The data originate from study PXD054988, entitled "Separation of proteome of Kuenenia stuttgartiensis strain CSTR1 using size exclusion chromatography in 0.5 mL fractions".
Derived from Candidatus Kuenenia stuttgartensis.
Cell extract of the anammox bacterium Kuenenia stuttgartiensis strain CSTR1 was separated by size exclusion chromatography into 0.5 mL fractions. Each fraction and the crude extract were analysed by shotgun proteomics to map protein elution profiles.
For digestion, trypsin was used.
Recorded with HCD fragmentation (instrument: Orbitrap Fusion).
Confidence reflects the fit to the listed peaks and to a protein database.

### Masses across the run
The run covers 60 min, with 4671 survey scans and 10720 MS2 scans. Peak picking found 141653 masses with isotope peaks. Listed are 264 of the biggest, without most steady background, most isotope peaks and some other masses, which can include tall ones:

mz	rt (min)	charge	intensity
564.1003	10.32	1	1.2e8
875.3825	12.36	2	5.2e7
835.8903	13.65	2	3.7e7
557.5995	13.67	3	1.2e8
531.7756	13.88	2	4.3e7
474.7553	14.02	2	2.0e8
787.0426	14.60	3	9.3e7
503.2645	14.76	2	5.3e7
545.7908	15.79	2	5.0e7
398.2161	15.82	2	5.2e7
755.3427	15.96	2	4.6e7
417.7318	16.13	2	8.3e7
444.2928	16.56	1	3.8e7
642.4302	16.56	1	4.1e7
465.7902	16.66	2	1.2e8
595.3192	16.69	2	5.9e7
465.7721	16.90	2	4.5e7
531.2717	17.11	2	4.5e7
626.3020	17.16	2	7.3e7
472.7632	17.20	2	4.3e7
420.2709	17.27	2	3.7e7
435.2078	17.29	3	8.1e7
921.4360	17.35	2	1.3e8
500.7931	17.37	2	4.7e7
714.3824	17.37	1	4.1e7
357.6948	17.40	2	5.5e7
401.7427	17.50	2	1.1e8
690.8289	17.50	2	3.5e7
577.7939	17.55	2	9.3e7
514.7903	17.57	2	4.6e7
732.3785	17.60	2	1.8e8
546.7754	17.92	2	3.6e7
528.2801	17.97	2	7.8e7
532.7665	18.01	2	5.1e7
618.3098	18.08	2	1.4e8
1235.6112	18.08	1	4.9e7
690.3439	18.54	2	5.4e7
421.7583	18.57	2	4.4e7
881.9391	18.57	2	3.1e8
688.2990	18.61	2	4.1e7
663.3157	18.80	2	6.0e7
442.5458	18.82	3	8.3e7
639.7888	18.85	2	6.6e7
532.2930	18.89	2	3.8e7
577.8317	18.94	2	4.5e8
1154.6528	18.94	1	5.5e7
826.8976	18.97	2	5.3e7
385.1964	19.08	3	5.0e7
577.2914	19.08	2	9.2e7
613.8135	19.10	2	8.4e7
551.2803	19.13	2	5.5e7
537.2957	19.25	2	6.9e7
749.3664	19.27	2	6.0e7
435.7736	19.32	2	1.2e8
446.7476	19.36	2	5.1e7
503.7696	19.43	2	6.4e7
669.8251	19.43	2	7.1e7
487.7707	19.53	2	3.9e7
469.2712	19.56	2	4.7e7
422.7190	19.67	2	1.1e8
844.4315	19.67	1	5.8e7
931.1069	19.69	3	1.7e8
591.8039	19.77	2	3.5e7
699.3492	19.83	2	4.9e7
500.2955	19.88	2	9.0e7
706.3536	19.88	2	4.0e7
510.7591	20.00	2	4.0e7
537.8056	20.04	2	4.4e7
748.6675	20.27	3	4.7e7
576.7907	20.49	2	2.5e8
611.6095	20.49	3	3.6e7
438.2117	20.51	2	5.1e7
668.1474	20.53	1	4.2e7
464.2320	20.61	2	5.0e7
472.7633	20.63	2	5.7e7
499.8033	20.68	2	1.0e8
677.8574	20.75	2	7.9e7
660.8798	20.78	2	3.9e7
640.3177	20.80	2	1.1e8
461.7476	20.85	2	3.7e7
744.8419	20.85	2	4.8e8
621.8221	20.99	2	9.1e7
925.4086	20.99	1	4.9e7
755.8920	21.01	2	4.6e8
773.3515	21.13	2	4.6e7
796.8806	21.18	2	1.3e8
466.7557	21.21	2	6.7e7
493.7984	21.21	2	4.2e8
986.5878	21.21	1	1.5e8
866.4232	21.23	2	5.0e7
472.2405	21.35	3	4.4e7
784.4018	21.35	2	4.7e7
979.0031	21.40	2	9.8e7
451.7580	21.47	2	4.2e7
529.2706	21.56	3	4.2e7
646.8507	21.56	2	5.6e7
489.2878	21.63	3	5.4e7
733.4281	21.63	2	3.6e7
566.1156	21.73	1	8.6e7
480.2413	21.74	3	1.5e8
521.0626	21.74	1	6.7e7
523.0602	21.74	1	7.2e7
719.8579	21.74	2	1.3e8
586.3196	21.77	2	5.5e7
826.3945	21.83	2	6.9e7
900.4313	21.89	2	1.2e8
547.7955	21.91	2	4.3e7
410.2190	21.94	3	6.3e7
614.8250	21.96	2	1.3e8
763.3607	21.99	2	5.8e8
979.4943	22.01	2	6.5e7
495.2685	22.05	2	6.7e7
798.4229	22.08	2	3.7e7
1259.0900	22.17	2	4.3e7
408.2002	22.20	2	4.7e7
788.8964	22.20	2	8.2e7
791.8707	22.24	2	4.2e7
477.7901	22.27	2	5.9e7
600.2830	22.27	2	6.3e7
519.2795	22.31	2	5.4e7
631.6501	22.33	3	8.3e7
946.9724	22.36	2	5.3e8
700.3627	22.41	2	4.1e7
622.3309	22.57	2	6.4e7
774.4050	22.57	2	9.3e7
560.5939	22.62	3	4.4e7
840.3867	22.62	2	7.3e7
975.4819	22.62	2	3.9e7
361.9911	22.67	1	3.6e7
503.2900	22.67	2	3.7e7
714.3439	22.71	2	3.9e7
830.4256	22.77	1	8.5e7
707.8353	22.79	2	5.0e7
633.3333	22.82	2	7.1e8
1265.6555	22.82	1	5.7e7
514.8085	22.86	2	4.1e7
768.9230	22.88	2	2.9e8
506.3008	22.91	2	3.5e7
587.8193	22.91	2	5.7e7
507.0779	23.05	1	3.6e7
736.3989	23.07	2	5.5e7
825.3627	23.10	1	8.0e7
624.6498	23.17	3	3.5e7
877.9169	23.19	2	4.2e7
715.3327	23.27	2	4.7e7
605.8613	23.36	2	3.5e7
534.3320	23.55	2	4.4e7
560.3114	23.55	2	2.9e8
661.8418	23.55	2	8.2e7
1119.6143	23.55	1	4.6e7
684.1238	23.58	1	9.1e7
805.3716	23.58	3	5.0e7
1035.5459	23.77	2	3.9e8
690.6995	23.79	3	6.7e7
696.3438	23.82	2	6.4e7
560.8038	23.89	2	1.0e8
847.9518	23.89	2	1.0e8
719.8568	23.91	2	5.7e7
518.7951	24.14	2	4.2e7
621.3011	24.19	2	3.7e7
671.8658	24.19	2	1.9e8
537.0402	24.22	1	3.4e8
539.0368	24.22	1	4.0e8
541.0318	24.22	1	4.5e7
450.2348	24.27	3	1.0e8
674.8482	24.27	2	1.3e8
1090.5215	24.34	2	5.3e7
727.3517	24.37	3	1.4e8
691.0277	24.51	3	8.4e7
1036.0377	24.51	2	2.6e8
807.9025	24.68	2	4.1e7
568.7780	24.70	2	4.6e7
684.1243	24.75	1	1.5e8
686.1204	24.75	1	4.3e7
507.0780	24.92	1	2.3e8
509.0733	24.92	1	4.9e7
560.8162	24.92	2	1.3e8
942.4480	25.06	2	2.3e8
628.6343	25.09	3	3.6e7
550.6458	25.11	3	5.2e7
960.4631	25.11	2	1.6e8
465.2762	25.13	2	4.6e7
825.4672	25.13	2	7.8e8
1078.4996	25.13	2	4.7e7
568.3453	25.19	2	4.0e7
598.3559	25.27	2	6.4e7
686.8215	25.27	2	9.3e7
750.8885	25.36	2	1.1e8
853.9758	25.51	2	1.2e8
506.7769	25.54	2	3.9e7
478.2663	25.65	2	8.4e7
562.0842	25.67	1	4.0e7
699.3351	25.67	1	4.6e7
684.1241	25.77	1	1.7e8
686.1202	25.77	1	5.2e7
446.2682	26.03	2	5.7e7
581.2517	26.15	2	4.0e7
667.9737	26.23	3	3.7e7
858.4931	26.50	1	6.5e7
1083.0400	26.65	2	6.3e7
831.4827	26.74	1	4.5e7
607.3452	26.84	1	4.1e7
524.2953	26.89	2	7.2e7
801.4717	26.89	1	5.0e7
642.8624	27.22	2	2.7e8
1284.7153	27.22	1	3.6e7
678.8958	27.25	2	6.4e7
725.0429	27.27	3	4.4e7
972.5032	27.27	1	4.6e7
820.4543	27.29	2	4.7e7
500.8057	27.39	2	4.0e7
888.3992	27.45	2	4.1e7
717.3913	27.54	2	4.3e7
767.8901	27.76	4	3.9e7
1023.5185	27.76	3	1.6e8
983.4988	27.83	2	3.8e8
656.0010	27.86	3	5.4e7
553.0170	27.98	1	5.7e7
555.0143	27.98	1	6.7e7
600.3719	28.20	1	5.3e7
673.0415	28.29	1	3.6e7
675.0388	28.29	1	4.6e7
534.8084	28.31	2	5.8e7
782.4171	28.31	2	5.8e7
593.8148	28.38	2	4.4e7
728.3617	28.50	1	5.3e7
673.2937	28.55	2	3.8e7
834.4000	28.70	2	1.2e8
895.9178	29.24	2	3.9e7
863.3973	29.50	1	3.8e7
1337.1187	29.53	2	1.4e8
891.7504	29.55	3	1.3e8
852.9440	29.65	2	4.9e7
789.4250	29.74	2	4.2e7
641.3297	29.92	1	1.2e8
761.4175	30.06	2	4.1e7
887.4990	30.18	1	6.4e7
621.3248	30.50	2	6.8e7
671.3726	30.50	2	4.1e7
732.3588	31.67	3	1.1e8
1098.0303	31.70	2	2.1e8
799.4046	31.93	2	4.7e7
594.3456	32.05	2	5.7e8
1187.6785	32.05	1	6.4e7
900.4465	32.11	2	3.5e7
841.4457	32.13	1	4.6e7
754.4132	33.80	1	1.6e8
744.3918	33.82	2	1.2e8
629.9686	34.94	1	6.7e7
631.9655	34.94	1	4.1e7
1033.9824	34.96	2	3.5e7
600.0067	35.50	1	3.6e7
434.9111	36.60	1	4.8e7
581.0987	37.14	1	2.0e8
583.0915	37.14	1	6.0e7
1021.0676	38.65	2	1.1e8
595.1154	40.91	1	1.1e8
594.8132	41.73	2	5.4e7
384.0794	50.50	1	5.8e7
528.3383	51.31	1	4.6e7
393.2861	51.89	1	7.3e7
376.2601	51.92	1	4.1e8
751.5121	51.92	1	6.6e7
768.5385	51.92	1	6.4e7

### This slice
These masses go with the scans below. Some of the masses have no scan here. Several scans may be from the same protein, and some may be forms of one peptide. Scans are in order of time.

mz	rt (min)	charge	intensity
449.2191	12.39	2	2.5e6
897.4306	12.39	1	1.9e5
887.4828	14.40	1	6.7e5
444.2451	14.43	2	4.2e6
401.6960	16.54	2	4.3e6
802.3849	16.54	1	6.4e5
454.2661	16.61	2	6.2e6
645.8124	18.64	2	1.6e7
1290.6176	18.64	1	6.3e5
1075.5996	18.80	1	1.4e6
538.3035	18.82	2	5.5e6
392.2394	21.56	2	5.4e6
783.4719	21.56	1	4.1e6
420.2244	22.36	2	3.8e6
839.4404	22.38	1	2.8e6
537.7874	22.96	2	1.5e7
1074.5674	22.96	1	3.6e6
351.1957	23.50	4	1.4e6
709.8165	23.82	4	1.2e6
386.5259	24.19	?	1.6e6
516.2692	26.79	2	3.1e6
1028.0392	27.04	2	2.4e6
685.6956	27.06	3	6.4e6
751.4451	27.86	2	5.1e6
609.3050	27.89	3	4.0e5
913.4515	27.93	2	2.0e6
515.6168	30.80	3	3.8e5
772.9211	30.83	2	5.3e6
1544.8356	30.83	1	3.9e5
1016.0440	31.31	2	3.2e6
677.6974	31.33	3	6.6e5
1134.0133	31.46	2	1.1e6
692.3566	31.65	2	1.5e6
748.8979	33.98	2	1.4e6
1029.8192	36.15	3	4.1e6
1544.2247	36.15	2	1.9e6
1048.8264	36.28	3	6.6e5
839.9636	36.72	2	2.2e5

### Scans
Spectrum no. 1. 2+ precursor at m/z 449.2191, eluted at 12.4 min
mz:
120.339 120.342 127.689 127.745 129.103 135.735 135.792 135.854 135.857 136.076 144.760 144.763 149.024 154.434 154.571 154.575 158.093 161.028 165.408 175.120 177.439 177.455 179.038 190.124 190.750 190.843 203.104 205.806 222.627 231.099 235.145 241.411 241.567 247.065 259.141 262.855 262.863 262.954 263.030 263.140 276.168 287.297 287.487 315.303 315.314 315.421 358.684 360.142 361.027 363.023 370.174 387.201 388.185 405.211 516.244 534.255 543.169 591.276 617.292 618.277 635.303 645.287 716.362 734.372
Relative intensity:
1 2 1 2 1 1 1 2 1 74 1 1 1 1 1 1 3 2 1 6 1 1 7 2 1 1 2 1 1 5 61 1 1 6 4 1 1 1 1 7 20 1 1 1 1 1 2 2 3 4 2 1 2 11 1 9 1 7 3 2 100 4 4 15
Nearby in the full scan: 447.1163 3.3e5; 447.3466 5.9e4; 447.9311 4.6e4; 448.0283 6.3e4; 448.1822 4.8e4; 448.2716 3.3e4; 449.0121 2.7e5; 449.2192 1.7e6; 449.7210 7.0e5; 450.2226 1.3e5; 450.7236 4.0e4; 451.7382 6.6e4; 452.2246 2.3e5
Assigned peaks:
- 175.120: y1
- 276.168: y2
- 405.211: y3
- 534.255: y4
- 635.303: y5
- 734.372: y6
- 263.140: b2
- 158.093: y1-NH3
- 259.141: y2-NH3
- 387.201: y3-H2O
- 388.185: y3-NH3
- 516.244: y4-H2O
- 617.292: y5-H2O
- 618.277: y5-NH3
- 716.362: y6-H2O
- 358.684: y6-H2O++
- 235.145: a2
- 203.104: int TE-CO
- 231.099: int TE
- 360.142: int TEE
- 136.076: immonium Y
Peptide matches:
  YVTEETR	high, 99%

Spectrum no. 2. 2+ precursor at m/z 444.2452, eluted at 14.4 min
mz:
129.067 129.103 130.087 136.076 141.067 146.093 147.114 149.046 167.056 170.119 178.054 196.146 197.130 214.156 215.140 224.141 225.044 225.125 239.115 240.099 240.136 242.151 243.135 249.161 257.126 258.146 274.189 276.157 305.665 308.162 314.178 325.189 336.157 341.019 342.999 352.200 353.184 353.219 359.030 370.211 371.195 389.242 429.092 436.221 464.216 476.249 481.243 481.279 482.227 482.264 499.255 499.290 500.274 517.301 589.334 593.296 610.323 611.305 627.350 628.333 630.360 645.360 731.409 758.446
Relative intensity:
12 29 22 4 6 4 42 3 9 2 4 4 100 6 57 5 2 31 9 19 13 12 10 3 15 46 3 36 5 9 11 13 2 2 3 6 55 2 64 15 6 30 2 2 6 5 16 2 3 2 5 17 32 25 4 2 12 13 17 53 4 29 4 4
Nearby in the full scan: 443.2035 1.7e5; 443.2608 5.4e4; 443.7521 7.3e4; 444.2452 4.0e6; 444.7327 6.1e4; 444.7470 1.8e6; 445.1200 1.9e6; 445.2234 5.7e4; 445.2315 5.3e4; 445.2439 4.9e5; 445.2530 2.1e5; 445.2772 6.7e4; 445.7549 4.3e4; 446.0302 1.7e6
Assigned peaks:
- 147.114: y1
- 276.157: y2
- 389.242: y3
- 517.301: y4
- 645.360: y5
- 758.446: y6
- 243.135: b2
- 371.195: b3
- 499.255: b4
- 129.103: y1-H2O
- 130.087: y1-NH3
- 258.146: y2-H2O
- 499.290: y4-H2O
- 500.274: y4-NH3
- 627.350: y5-H2O
- 628.333: y5-NH3
- 314.178: y5-H2O++
- 225.125: b2-H2O
- 353.184: b3-H2O
- 481.243: b4-H2O
- 482.227: b4-NH3
- 215.140: a2
- 214.156: int LQ-CO
- 242.151: int LQ
- 257.126: int QQ
- 370.211: int LQQ
Peptide matches:
  ELQQIEK	high, 99%

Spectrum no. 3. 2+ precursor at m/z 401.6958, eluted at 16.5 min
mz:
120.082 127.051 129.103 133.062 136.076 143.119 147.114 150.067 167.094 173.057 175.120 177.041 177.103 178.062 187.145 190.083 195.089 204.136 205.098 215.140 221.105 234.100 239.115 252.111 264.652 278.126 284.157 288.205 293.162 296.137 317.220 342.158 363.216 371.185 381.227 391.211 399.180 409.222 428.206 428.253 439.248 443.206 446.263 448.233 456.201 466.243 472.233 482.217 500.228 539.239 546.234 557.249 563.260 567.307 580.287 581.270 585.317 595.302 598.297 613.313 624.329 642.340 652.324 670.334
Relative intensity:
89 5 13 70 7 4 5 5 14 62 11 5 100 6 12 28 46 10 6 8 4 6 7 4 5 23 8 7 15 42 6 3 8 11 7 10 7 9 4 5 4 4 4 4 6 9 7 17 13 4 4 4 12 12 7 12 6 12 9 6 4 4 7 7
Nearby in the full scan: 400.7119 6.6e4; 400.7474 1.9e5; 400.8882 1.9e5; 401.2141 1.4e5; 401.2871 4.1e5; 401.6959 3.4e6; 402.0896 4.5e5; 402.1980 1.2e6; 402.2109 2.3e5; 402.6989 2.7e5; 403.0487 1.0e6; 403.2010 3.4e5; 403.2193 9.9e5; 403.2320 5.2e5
Assigned peaks:
- 133.062: y1
- 190.083: y2
- 598.297: y6
- 205.098: b2
- 399.180: b4
- 500.228: b5
- 613.313: b6
- 670.334: b7
- 173.057: y2-NH3
- 580.287: y6-H2O
- 581.270: y6-NH3
- 482.217: b5-H2O
- 595.302: b6-H2O
- 652.324: b7-H2O
- 177.103: a2
- 371.185: a4
- 472.233: a5
- 585.317: a6
- 642.340: a7
- 167.094: int GH-CO
- 187.145: int TI-CO
- 195.089: int GH
- 215.140: int TI
- 221.105: int HT-H2O
- 239.115: int HT
- 278.126: int GHT-H2O
- 296.137: int GHT
- 342.158: int FGH
- 409.222: int GHTI
- 443.206: int FGHT
- 120.082: immonium F
Peptide matches:
  GFGHTIGN	high, 98%

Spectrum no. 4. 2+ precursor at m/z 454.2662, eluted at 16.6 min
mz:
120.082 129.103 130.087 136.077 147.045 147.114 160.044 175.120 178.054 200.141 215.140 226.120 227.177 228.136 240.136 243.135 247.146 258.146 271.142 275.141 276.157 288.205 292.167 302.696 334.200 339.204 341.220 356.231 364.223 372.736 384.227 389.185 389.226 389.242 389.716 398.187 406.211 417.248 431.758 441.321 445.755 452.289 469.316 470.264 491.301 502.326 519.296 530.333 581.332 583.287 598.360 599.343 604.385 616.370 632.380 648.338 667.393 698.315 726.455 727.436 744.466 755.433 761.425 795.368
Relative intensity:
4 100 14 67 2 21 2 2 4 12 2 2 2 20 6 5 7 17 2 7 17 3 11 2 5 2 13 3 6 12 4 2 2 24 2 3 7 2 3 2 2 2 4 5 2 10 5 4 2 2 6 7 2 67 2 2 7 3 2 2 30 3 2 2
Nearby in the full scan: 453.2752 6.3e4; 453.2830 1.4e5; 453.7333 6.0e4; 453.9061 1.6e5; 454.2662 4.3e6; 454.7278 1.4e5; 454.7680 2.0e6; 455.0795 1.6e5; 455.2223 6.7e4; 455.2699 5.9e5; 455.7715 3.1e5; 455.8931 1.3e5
Assigned peaks:
- 147.114: y1
- 276.157: y2
- 389.242: y3
- 502.326: y4
- 616.370: y5
- 744.466: y6
- 372.736: y6++
- 292.167: b2
- 406.211: b3
- 519.296: b4
- 632.380: b5
- 761.425: b6
- 129.103: y1-H2O
- 130.087: y1-NH3
- 258.146: y2-H2O
- 598.360: y5-H2O
- 599.343: y5-NH3
- 726.455: y6-H2O
- 727.436: y6-NH3
- 364.223: y6-NH3++
- 275.141: b2-NH3
- 389.185: b3-NH3
- 491.301: a4
- 604.385: a5
- 445.755: parent-NH3++
- 200.141: int NI-CO
- 215.140: int LE-CO
- 227.177: int IL
- 228.136: int NI
- 243.135: int LE
- 341.220: int NIL
- 356.231: int KNI
- 469.316: int KNIL
- 470.264: int NILE
- 136.077: immonium Y
Peptide matches:
  YKNILEK	fairly high, 90%

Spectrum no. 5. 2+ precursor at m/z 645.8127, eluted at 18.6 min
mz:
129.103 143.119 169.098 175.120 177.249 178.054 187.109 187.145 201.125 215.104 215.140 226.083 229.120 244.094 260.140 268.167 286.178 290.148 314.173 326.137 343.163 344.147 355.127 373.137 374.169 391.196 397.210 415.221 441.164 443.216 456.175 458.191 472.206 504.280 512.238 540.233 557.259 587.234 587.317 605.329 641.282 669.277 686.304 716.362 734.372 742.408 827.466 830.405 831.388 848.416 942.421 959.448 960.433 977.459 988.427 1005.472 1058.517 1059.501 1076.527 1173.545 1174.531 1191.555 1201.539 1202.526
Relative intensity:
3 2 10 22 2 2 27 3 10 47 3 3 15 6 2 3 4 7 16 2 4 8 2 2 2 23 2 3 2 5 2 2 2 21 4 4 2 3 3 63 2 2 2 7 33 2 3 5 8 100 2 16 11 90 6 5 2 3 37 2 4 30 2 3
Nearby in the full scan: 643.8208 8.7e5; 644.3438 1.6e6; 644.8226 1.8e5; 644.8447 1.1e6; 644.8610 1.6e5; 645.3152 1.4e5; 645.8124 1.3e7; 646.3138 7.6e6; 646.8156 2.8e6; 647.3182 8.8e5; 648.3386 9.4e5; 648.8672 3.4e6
Assigned peaks:
- 175.120: y1
- 290.148: y2
- 391.196: y3
- 504.280: y4
- 605.329: y5
- 734.372: y6
- 848.416: y7
- 977.459: y8
- 1076.527: y9
- 1191.555: y10
- 215.104: b2
- 314.173: b3
- 443.216: b4
- 557.259: b5
- 686.304: b6
- 374.169: y3-NH3
- 587.317: y5-H2O
- 716.362: y6-H2O
- 830.405: y7-H2O
- 831.388: y7-NH3
- 959.448: y8-H2O
- 960.433: y8-NH3
- 1058.517: y9-H2O
- 1059.501: y9-NH3
- 1173.545: y10-H2O
- 1174.531: y10-NH3
- 540.233: b5-NH3
- 669.277: b6-NH3
- 187.109: a2
- 286.178: a3
- 415.221: a4
- 187.145: int TL-CO
- 201.125: int VE-CO
- 215.140: int TL
- 226.083: int EN-H2O
- 229.120: int VE
- 244.094: int EN
- 326.137: int DVE-H2O
- 343.163: int VEN
- 344.147: int DVE
- 355.127: int ENE-H2O
- 373.137: int ENE
- 458.191: int DVEN
- 472.206: int VENE
Peptide matches:
  VDVENETLTDR	high, 99%

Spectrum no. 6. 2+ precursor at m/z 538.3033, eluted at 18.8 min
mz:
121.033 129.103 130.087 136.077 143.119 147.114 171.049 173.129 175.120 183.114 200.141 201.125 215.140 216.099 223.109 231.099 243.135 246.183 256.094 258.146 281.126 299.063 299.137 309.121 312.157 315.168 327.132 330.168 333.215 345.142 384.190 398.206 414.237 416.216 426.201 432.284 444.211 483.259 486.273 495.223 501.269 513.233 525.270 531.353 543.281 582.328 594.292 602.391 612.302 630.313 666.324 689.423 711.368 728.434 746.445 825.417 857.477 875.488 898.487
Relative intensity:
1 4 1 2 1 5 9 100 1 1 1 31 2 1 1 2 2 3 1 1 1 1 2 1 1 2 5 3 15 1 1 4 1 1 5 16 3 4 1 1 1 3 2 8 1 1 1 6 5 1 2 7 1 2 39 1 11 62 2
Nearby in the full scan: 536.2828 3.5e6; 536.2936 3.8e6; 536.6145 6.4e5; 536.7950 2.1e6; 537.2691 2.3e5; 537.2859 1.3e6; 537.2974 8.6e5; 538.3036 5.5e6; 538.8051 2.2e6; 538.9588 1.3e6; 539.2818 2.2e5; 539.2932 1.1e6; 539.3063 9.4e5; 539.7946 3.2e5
Assigned peaks:
- 147.114: y1
- 246.183: y2
- 333.215: y3
- 432.284: y4
- 531.353: y5
- 602.391: y6
- 689.423: y7
- 746.445: y8
- 875.488: y9
- 201.125: b2
- 330.168: b3
- 129.103: y1-H2O
- 130.087: y1-NH3
- 728.434: y8-H2O
- 857.477: y9-H2O
- 486.273: y10-NH3++
- 183.114: b2-H2O
- 312.157: b3-H2O
- 173.129: a2
- 215.140: int LE-CO
- 216.099: int GSA
- 243.135: int LE
- 258.146: int SAV
- 315.168: int GSAV
- 345.142: int EGSA
Peptide matches:
  SLEGSAVVSVK	high, 99%

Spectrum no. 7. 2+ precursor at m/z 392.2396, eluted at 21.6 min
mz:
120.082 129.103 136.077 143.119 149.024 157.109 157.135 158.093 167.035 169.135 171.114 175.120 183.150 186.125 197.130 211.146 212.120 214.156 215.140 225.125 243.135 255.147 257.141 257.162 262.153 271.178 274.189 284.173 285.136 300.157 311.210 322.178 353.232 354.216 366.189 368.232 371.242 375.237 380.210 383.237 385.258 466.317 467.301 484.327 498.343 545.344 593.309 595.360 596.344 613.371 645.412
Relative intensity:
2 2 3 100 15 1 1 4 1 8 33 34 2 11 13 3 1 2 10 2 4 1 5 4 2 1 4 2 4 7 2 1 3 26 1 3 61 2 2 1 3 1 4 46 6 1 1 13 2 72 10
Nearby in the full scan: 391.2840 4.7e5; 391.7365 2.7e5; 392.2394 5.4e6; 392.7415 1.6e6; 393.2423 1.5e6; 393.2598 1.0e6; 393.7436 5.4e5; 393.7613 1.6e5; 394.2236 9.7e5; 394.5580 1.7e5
Assigned peaks:
- 175.120: y1
- 274.189: y2
- 371.242: y3
- 484.327: y4
- 613.371: y5
- 171.114: b2
- 300.157: b3
- 157.109: y1-H2O
- 158.093: y1-NH3
- 257.162: y2-NH3
- 353.232: y3-H2O
- 354.216: y3-NH3
- 466.317: y4-H2O
- 467.301: y4-NH3
- 595.360: y5-H2O
- 596.344: y5-NH3
- 143.119: a2
- 383.237: parent-H2O++
- 169.135: int PV-CO
- 183.150: int LP-CO
- 197.130: int PV
- 211.146: int LP
- 215.140: int LE-CO
- 225.125: int LE-H2O
- 243.135: int LE
Peptide matches:
  GLELPVR	high, 99%

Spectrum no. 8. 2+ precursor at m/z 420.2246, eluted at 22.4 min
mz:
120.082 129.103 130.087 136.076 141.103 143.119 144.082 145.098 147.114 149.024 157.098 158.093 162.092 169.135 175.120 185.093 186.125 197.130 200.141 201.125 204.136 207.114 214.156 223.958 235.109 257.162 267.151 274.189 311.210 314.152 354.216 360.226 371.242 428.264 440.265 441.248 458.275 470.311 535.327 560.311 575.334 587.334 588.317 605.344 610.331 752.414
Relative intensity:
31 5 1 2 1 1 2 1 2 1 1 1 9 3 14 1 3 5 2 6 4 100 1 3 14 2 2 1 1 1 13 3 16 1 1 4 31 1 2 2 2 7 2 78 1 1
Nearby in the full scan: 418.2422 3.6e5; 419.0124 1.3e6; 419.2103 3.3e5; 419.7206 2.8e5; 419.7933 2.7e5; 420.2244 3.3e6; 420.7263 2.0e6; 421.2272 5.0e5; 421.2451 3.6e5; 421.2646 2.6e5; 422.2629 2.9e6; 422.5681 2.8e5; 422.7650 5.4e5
Assigned peaks:
- 175.120: y1
- 274.189: y2
- 371.242: y3
- 458.275: y4
- 605.344: y5
- 752.414: y6
- 235.109: b2
- 158.093: y1-NH3
- 257.162: y2-NH3
- 354.216: y3-NH3
- 440.265: y4-H2O
- 441.248: y4-NH3
- 587.334: y5-H2O
- 588.317: y5-NH3
- 207.114: a2
- 157.098: int SP-CO
- 169.135: int PV-CO
- 185.093: int SP
- 197.130: int PV
- 120.082: immonium F
Peptide matches:
  SFFSPVR	high, 99%

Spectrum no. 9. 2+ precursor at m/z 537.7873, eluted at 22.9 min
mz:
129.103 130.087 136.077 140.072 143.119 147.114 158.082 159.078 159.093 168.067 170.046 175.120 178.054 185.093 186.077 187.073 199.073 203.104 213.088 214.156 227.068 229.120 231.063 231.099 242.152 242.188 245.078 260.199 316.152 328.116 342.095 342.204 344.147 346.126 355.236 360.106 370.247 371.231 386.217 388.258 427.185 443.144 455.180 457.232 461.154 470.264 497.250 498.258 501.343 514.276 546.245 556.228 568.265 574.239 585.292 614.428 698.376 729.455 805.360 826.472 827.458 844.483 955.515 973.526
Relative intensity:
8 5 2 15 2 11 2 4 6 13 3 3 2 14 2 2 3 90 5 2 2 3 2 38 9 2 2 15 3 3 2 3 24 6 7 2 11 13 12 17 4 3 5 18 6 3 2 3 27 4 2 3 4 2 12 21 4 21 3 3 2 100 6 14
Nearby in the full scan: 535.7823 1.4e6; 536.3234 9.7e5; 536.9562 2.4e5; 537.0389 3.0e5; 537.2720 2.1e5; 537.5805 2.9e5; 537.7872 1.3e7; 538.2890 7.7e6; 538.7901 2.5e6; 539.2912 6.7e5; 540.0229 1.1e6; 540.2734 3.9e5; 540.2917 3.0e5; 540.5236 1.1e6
Assigned peaks:
- 147.114: y1
- 260.199: y2
- 388.258: y3
- 501.343: y4
- 614.428: y5
- 729.455: y6
- 844.483: y7
- 973.526: y8
- 231.099: b2
- 346.126: b3
- 461.154: b4
- 574.239: b5
- 129.103: y1-H2O
- 130.087: y1-NH3
- 242.188: y2-H2O
- 370.247: y3-H2O
- 371.231: y3-NH3
- 826.472: y7-H2O
- 827.458: y7-NH3
- 955.515: y8-H2O
- 213.088: b2-H2O
- 328.116: b3-H2O
- 443.144: b4-H2O
- 556.228: b5-H2O
- 203.104: a2
- 546.245: a5
- 214.156: int LQ-CO
- 227.068: int ED-H2O
- 229.120: int DL
- 231.063: int DD
- 242.152: int LQ
- 245.078: int ED
- 342.095: int EDD-H2O
- 342.204: int DLL
- 344.147: int DDL
- 355.236: int LLQ
- 360.106: int EDD
- 457.232: int DDLL
- 470.264: int DLLQ
Peptide matches:
  TEDDLLQIK	high, 99%

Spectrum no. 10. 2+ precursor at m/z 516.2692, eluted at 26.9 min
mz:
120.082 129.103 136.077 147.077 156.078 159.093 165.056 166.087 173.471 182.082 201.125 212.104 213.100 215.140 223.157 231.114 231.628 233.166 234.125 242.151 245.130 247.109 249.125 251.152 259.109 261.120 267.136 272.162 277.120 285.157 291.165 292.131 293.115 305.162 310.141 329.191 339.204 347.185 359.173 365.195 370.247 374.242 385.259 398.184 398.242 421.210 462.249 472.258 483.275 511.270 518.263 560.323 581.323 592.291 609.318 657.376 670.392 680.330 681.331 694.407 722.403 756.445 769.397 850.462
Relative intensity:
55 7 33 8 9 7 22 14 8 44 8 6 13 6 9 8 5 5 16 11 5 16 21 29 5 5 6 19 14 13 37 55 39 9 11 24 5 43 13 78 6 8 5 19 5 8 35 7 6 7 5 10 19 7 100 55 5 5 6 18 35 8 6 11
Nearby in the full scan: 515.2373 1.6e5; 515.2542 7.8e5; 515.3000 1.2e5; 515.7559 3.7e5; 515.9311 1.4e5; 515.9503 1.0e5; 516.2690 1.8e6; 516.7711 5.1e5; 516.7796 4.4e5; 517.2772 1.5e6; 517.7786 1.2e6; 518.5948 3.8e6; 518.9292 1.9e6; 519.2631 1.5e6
Assigned peaks:
- 182.082: y1
- 310.141: y2
- 251.152: b2
- 365.195: b3
- 462.249: b4
- 231.628: b4++
- 609.318: b5
- 305.162: b5++
- 722.403: b6
- 850.462: b7
- 292.131: y2-H2O
- 293.115: y2-NH3
- 347.185: b3-H2O
- 592.291: b5-NH3
- 223.157: a2
- 581.323: a5
- 694.407: a6
- 212.104: int NP
- 242.151: int IQ
- 245.130: int PF
- 359.173: int NPF
- 472.258: int LNPF
- 120.082: immonium F
- 136.077: immonium Y
Peptide matches:
  HLNPFIQY	high, 99%

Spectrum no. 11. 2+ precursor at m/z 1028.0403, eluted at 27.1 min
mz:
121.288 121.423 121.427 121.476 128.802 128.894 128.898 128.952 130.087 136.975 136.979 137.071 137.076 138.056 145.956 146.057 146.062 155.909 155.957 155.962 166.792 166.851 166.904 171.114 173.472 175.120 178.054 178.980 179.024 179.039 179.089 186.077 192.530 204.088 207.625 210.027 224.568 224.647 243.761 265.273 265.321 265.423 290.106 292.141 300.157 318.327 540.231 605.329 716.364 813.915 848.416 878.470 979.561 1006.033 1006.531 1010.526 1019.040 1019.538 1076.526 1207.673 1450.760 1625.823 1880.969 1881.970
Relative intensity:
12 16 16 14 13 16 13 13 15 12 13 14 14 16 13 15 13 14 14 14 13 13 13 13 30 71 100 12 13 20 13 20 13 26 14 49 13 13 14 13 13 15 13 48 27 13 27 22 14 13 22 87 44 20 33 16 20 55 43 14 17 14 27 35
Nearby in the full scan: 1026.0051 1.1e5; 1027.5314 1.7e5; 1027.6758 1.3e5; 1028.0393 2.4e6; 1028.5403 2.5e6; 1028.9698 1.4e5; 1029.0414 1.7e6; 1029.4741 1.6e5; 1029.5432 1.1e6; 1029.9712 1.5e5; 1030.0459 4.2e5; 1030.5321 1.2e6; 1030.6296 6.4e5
Compared with scan 5, the neutral mass is about 764.46 Da heavier. Shared peaks include that scan's y1, y5, y7 and y9. Shifted by that mass: scan 5's b2 to 979.561 (b9 here), b4 to 1207.673 (b11 here), b6 to 1450.760 (b13 here).
Assigned peaks:
- 175.120: y1
- 605.329: y5
- 848.416: y7
- 1076.526: y9
- 878.470: y15++
- 171.114: b2
- 300.157: b3
- 979.561: b9
- 1207.673: b11
- 1450.760: b13
- 1880.969: b17
- 716.364: y6-H2O
- 1625.823: y14-NH3
- 1019.040: parent-H2O++
- 1019.538: parent-NH3++
- 1881.970: b17 iso1
Peptide matches:
  GLELPVRVDVENETLTDR	fairly high, 90%

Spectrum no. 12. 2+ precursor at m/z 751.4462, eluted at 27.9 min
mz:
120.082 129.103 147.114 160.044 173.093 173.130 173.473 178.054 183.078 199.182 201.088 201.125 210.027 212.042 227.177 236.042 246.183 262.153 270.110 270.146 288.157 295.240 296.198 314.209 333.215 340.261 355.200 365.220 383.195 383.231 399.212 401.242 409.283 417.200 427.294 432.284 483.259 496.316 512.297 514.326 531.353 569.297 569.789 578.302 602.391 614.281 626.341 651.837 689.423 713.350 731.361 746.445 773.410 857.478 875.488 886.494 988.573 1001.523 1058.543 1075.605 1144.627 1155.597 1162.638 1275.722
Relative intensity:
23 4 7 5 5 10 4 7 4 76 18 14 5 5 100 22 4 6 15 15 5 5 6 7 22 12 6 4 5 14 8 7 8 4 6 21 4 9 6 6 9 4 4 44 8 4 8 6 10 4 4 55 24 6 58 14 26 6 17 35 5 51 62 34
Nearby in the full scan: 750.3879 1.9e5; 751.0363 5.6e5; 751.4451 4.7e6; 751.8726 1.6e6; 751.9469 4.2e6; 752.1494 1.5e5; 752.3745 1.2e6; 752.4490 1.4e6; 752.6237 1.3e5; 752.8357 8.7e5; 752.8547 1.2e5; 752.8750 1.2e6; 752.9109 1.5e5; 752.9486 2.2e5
Compared with scan 6, the neutral mass is about 426.29 Da heavier. Shared peaks include scan 6's y2, y3, y4, y5, y6, y7, y8 and y9.
Assigned peaks:
- 147.114: y1
- 246.183: y2
- 333.215: y3
- 432.284: y4
- 531.353: y5
- 602.391: y6
- 689.423: y7
- 746.445: y8
- 875.488: y9
- 988.573: y10
- 1075.605: y11
- 1162.638: y12
- 1275.722: y13
- 227.177: b2
- 340.261: b3
- 427.294: b4
- 514.326: b5
- 129.103: y1-H2O
- 857.478: y9-H2O
- 1144.627: y12-H2O
- 409.283: b4-H2O
- 496.316: b5-H2O
- 199.182: a2
- 173.130: int LS-CO
- 201.125: int LS
- 270.146: int LSS-H2O
- 288.157: int LSS
- 296.198: int LLS-H2O
- 314.209: int LLS
- 401.242: int LLSS
- 417.200: int SSLE
Peptide matches:
  ILLSSLEGSAVVSVK	high, 99%
Probable co-eluting peptide: EAFPGDIFNLHSR (2+), giving b2 201.088, y2 262.153, y3 399.212, y4 512.297, y5 626.341, y6 773.410, y7 886.494, y8 1001.523, y9 1058.543, y10 1155.597

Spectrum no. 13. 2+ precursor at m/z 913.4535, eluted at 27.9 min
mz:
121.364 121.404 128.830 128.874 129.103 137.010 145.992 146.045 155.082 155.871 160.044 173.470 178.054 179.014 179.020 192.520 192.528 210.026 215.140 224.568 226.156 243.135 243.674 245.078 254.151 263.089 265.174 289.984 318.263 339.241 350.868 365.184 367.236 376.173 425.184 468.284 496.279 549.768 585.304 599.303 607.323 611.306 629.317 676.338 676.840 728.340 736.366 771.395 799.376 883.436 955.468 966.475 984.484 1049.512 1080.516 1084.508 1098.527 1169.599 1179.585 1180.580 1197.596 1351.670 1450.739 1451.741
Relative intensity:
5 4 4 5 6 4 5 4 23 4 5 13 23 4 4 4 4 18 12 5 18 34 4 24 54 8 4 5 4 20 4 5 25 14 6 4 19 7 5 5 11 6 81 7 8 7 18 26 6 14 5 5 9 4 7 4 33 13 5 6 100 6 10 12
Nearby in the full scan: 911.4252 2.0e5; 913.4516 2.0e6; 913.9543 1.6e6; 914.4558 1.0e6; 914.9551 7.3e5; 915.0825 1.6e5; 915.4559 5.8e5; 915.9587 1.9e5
Assigned peaks:
- 263.089: y2
- 376.173: y3
- 629.317: y6
- 243.135: b2
- 607.323: b6
- 736.366: b7
- 883.436: b8
- 984.484: b9
- 1098.527: b10
- 549.768: b10++
- 1197.596: b11
- 599.303: b11++
- 1351.670: b13
- 676.338: b13++
- 1450.739: b14
- 245.078: y2-H2O
- 611.306: y6-H2O
- 966.475: b9-H2O
- 1080.516: b10-H2O
- 1179.585: b11-H2O
- 1180.580: b11-NH3
- 215.140: a2
- 1169.599: a11
- 155.082: int PG
- 254.151: int VPG
- 367.236: int PGVI
- 496.279: int PGVIE
- 676.840: b13++ iso1
- 1451.741: b14 iso1
Peptide matches:
  IEGVAHEFTNVPGVIED	high, 99%

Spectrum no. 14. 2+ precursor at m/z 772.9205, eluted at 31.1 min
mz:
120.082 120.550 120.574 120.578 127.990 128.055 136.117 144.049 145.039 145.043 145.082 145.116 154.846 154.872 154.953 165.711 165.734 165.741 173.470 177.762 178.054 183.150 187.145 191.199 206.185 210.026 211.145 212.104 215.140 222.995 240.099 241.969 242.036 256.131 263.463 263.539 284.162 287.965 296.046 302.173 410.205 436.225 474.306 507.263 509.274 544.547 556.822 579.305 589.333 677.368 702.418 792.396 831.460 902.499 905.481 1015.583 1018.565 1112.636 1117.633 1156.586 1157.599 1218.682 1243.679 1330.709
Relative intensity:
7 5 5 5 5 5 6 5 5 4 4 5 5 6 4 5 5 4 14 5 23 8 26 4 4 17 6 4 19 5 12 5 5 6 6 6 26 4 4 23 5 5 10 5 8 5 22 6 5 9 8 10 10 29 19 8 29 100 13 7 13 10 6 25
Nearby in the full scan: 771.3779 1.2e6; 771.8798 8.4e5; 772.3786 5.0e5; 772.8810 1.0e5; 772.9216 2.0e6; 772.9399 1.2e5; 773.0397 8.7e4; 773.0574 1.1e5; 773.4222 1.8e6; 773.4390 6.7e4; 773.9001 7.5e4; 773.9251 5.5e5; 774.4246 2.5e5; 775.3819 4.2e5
Assigned peaks:
- 474.306: y4
- 589.333: y5
- 702.418: y6
- 831.460: y7
- 902.499: y8
- 1015.583: y9
- 1112.636: y10
- 556.822: y10++
- 1243.679: y11
- 1330.709: y12
- 215.140: b2
- 302.173: b3
- 284.162: b3-H2O
- 187.145: a2
- 183.150: int PI-CO
- 211.145: int PI
Peptide matches:
  TLSMPIAELDLSVR	high, 99%
Probable co-eluting peptide: TGPATVIIDGIATGMK (2+), giving b3 256.131, y4 436.225, y5 507.263, y7 677.368, y8 792.396, y9 905.481, y10 1018.565, y11 1117.633, y12 1218.682

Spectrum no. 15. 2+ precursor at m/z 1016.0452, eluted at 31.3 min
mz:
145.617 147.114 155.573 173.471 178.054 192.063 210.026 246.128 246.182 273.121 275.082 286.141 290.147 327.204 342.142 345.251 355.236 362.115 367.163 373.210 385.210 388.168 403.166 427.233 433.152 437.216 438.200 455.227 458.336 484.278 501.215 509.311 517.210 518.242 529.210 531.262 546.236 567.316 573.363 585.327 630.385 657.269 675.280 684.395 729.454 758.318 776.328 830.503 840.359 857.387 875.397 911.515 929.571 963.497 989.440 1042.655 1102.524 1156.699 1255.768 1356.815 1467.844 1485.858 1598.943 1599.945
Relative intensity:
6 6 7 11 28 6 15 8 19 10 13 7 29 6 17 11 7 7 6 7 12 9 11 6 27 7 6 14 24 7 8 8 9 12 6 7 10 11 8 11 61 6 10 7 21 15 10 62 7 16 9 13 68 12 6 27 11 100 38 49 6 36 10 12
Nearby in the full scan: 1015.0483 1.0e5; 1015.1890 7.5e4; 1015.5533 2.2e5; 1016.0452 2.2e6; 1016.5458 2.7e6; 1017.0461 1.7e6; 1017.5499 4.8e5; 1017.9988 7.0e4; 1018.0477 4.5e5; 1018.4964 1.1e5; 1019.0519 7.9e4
Assigned peaks:
- 147.114: y1
- 246.182: y2
- 345.251: y3
- 458.336: y4
- 573.363: y5
- 630.385: y6
- 729.454: y7
- 830.503: y8
- 929.571: y9
- 1042.655: y10
- 1156.699: y11
- 1255.768: y12
- 1356.815: y13
- 1485.858: y14
- 1598.943: y15
- 273.121: b3
- 433.152: b4
- 546.236: b5
- 675.280: b6
- 776.328: b7
- 875.397: b8
- 989.440: b9
- 1102.524: b10
- 1467.844: y14-H2O
- 529.210: b5-NH3
- 657.269: b6-H2O
- 758.318: b7-H2O
- 857.387: b8-H2O
- 518.242: a5
- 275.082: int NC[Carbamidomethyl]
- 286.141: int GDL
- 327.204: int VNI
- 362.115: int SNC[Carbamidomethyl]
- 385.210: int VGDL
- 388.168: int NC[Carbamidomethyl]L
- 403.166: int C[Carbamidomethyl]LE
- 517.210: int NC[Carbamidomethyl]LE
- 1599.945: y15 iso1
Peptide matches:
  ASNC[Carbamidomethyl]LETVNIVTVGDLVVK	high, 99%

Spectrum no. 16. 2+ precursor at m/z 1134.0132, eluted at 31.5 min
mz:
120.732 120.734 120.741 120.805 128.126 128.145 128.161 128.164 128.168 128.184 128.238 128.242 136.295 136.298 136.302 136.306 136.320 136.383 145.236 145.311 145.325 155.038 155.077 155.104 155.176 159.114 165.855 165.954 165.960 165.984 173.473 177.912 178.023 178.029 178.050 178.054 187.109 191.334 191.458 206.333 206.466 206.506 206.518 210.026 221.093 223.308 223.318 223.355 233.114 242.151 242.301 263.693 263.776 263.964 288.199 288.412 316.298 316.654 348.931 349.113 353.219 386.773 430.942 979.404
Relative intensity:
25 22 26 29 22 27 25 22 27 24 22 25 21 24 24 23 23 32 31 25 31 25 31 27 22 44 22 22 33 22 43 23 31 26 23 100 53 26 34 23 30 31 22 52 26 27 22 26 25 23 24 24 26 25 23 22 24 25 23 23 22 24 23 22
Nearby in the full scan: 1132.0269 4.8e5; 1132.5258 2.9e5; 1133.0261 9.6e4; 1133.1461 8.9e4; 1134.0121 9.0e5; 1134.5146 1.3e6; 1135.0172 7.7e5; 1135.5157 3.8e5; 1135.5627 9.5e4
Assigned peaks:
- 233.114: y2
- 221.093: b2
- 979.404: b9
Peptide matches:
  GYVTADENEAEDQEIGLISVD	very low, 25%

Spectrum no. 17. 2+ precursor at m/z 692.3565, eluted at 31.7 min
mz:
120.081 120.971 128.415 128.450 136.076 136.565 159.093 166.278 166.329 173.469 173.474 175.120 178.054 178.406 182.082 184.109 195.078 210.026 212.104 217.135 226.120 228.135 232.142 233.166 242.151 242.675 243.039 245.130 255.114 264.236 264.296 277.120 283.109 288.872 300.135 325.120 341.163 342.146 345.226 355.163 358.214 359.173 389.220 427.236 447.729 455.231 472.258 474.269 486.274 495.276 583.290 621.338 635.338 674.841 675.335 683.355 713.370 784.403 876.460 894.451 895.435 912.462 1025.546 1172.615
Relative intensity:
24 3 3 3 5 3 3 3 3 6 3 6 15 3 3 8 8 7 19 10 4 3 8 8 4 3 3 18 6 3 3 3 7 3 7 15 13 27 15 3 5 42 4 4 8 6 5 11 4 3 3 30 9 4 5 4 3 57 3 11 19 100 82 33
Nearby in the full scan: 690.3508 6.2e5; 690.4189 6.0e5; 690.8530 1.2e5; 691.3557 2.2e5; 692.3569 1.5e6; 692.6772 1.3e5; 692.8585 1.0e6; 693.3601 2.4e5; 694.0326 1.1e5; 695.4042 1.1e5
Assigned peaks:
- 175.120: y1
- 232.142: y2
- 345.226: y3
- 474.269: y4
- 621.338: y5
- 784.403: y6
- 912.462: y7
- 1025.546: y8
- 1172.615: y9
- 635.338: y10++
- 212.104: b2
- 359.173: b3
- 472.258: b4
- 894.451: y7-H2O
- 895.435: y7-NH3
- 447.729: y7-H2O++
- 195.078: b2-NH3
- 341.163: b3-H2O
- 342.146: b3-NH3
- 455.231: b4-NH3
- 583.290: b5-NH3
- 184.109: a2
- 683.355: parent-H2O++
- 217.135: int PF-CO
- 242.151: int IQ
- 245.130: int PF
- 277.120: int FE
- 358.214: int PFI
- 389.220: int FIQ
- 486.274: int PFIQ
- 120.081: immonium F
- 136.076: immonium Y
Peptide matches:
  NPFIQYFEIGR	high, 99%

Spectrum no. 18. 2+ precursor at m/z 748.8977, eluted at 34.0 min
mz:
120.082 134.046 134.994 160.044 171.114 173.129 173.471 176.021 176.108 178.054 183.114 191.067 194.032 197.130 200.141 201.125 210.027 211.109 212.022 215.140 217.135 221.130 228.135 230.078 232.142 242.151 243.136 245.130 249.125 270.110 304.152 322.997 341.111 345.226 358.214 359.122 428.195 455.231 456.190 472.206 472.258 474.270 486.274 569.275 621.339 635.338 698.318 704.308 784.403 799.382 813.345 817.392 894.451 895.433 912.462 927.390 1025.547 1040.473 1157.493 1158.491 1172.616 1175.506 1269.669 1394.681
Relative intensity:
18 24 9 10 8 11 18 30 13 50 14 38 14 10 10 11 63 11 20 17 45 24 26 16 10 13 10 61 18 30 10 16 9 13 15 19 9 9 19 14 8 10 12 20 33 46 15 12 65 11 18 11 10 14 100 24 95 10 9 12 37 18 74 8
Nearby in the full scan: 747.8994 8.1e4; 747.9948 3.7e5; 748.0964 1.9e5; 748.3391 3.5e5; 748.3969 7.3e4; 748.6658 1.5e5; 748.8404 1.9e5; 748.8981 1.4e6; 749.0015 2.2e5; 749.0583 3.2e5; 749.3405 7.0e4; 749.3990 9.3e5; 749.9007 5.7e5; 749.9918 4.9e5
Against scan 17, the neutral mass is about 113.08 Da heavier. Recurring here: scan 17's y3, y4, y5, y6, y7, y8, y9 and y10++. Shifted by that mass: that scan's b3 to 472.258 (b4 here).
Assigned peaks:
- 232.142: y2
- 345.226: y3
- 474.270: y4
- 621.339: y5
- 784.403: y6
- 912.462: y7
- 1025.547: y8
- 1172.616: y9
- 1269.669: y10
- 635.338: y10++
- 228.135: b2
- 472.258: b4
- 894.451: y7-H2O
- 895.433: y7-NH3
- 211.109: b2-NH3
- 455.231: b4-NH3
- 200.141: a2
- 171.114: int IG
- 215.140: int EI-CO
- 217.135: int PF-CO
- 242.151: int IQ
- 243.136: int EI
- 245.130: int PF
- 358.214: int PFI
- 486.274: int PFIQ
- 120.082: immonium F
Peptide matches:
  LNPFIQYFEIGR	high, 99%

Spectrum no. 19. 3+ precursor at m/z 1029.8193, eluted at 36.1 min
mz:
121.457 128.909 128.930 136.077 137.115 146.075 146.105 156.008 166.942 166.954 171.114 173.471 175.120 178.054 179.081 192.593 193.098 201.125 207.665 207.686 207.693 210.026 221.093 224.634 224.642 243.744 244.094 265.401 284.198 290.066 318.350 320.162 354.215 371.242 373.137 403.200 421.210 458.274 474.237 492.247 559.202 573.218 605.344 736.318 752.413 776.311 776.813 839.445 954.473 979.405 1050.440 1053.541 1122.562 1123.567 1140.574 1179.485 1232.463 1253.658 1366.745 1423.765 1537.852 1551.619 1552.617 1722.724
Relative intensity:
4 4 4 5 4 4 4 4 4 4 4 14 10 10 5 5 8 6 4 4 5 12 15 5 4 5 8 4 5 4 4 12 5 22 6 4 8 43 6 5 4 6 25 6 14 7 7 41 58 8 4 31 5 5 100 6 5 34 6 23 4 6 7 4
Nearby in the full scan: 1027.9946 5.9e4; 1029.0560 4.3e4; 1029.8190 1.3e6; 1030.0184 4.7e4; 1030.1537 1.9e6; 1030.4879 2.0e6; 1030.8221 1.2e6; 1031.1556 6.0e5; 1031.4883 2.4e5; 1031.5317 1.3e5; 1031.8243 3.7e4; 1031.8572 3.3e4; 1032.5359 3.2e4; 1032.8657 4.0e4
Relative to scan 8, this peptide measures about 2248.00 Da heavier. The peaks in common include that scan's y1, y3, y4, y5 and y6.
Assigned peaks:
- 175.120: y1
- 371.242: y3
- 458.274: y4
- 605.344: y5
- 752.413: y6
- 839.445: y7
- 954.473: y8
- 1053.541: y9
- 1140.574: y10
- 1253.658: y11
- 1366.745: y12
- 1423.765: y13
- 221.093: b2
- 320.162: b3
- 421.210: b4
- 492.247: b5
- 736.318: b7
- 979.405: b9
- 1050.440: b10
- 1179.485: b11
- 1551.619: b14
- 354.215: y3-NH3
- 1122.562: y10-H2O
- 403.200: b4-H2O
- 474.237: b5-H2O
- 193.098: a2
- 171.114: int IG
- 201.125: int VT
- 244.094: int EN
- 284.198: int IGL
- 373.137: int ENE
- 136.077: immonium Y
- 1123.567: y10-H2O iso1
- 1552.617: b14 iso1
Peptide matches:
  GYVTADENEAEDQEIGLISVDSFFSPVR	high, 99%

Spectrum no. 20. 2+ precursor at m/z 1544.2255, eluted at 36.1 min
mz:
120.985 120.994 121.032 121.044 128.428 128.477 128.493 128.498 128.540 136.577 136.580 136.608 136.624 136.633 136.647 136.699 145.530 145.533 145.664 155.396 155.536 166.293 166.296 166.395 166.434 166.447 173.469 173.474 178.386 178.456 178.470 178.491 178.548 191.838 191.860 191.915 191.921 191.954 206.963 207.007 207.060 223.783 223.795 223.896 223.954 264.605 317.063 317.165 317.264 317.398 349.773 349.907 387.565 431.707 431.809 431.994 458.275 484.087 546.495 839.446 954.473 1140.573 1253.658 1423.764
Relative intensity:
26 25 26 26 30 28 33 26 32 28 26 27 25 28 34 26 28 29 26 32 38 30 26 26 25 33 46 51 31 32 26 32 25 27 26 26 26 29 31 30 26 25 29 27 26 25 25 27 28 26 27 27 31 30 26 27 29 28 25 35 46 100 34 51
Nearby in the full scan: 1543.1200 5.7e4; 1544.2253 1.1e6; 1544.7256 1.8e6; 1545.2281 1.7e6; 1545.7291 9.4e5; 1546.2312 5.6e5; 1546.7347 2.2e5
The same neutral mass as scan 19, at another charge and at about the same time. Shared peaks include scan 19's y4, y7, y8, y10, y11 and y13.
Assigned peaks:
- 458.275: y4
- 839.446: y7
- 954.473: y8
- 1140.573: y10
- 1253.658: y11
- 1423.764: y13
Peptide matches:
  GYVTADENEAEDQEIGLISVDSFFSPVR	low, 60%

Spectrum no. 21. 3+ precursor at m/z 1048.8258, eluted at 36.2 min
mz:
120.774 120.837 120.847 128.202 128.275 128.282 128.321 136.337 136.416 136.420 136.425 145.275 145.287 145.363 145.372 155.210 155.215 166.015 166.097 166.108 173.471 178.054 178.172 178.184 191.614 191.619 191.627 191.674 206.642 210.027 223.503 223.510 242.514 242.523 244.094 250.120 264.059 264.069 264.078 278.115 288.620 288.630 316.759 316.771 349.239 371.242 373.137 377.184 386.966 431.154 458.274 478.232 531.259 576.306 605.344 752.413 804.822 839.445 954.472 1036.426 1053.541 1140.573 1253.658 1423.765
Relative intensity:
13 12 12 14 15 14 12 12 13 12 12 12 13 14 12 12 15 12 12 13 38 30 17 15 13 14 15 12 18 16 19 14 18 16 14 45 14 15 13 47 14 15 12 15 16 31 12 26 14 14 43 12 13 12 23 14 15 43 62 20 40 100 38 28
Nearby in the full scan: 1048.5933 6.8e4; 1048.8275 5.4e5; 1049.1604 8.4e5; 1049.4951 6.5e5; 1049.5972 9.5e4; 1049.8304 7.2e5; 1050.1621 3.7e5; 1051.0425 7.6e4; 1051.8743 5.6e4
Compared with scan 19, this peptide measures about 57.02 Da heavier. Shared peaks include that scan's y5, y6, y7, y8, y9, y10, y11 and y13. Moved by the same mass: scan 19's b2 to 278.115, b3 to 377.184, b4 to 478.232, b9 to 1036.426.
Assigned peaks:
- 371.242: y3
- 458.274: y4
- 605.344: y5
- 752.413: y6
- 839.445: y7
- 954.472: y8
- 1053.541: y9
- 1140.573: y10
- 1253.658: y11
- 1423.765: y13
- 278.115: b2
- 377.184: b3
- 478.232: b4
- 1036.426: b9
- 531.259: b5-H2O
- 250.120: a2
- 244.094: int EN
- 373.137: int ENE
Peptide matches:
  [Carbamidomethyl]-GYVTADENEAEDQEIGLISVDSFFSPVR	medium, 70%

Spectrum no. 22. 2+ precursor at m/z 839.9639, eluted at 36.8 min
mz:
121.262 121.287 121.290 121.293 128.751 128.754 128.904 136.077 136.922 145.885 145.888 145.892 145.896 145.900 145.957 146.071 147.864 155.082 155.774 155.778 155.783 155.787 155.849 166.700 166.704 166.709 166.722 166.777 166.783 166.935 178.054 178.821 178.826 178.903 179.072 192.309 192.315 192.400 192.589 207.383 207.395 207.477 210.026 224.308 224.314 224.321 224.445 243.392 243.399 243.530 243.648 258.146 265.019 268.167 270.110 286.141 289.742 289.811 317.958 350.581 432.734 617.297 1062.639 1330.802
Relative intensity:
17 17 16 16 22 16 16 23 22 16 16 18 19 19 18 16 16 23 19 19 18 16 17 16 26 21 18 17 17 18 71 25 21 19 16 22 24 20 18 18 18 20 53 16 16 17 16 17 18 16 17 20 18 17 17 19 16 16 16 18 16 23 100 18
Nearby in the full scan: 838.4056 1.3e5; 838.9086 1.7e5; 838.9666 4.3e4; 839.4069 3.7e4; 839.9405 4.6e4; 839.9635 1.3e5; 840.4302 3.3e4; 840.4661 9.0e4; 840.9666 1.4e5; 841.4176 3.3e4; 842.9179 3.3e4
Assigned peaks:
- 1062.639: y9
- 617.297: b6
- 136.077: immonium Y
Peptide matches:
  YADPGLPFFIGQIIK	very low, 30%

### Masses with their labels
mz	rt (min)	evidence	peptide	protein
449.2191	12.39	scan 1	YVTEETR	rpoA
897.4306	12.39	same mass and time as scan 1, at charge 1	YVTEETR	rpoA
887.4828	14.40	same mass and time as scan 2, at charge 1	ELQQIEK	rpoA
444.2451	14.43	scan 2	ELQQIEK	rpoA
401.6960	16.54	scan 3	GFGHTIGN	rpoA
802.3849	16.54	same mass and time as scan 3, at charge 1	GFGHTIGN	rpoA
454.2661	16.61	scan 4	YKNILEK	-
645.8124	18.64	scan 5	VDVENETLTDR	rpoA
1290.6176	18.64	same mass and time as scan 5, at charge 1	VDVENETLTDR	rpoA
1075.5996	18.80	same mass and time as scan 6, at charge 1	SLEGSAVVSVK	rpoA
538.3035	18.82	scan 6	SLEGSAVVSVK	rpoA
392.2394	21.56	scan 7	GLELPVR	rpoA
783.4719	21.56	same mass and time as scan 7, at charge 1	GLELPVR	rpoA
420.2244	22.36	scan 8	SFFSPVR	rpoA
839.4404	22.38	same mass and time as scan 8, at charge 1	SFFSPVR	rpoA
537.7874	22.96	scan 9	TEDDLLQIK	rpoA
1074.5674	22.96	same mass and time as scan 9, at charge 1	TEDDLLQIK	rpoA
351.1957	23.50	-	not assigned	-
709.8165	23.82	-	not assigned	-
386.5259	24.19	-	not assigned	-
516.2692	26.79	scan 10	HLNPFIQY	rpoA
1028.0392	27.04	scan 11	GLELPVRVDVENETLTDR	rpoA
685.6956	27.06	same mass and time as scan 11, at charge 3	GLELPVRVDVENETLTDR	rpoA
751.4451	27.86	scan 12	ILLSSLEGSAVVSVK	rpoA
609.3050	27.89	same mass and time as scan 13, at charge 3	IEGVAHEFTNVPGVIED	rpoA
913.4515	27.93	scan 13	IEGVAHEFTNVPGVIED	rpoA
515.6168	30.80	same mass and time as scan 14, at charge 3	TLSMPIAELDLSVR	rpoA
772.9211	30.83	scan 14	TLSMPIAELDLSVR	rpoA
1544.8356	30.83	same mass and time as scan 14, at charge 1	TLSMPIAELDLSVR	rpoA
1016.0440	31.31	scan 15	ASNC[Carbamidomethyl]LETVNIVTVGDLVVK	rpoA
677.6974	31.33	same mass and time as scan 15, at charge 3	ASNC[Carbamidomethyl]LETVNIVTVGDLVVK	rpoA
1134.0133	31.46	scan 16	GYVTADENEAEDQEIGLISVD (only a guess)	rpoA, if the peptide is right
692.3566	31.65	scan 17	NPFIQYFEIGR	rpoA
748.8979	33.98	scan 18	LNPFIQYFEIGR	rpoA
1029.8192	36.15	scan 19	GYVTADENEAEDQEIGLISVDSFFSPVR	rpoA
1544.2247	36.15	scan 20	GYVTADENEAEDQEIGLISVDSFFSPVR (uncertain)	rpoA, if the peptide is right
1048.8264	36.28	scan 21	[Carbamidomethyl]-GYVTADENEAEDQEIGLISVDSFFSPVR (uncertain)	rpoA, if the peptide is right
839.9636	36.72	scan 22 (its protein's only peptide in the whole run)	YADPGLPFFIGQIIK (only a guess)	cheD, if the peptide is right (rests on one peptide)

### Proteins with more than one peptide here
- Scans 1, 2, 3, 5, 6, 7, 8, 9, 10, 11, 12, 13, 14, 15, 17, 18 and 19: 17 peptides of DNA-directed RNA polymerase subunit alpha (rpoA, Q1Q168, Kuenenia stuttgartiensis). These scans cover residues 7-24, 36-43, 48-79, 152-179, 183-189, 225-244 and 262-303 of its 338 residues. Scans 16, 20 and 21 may belong here too.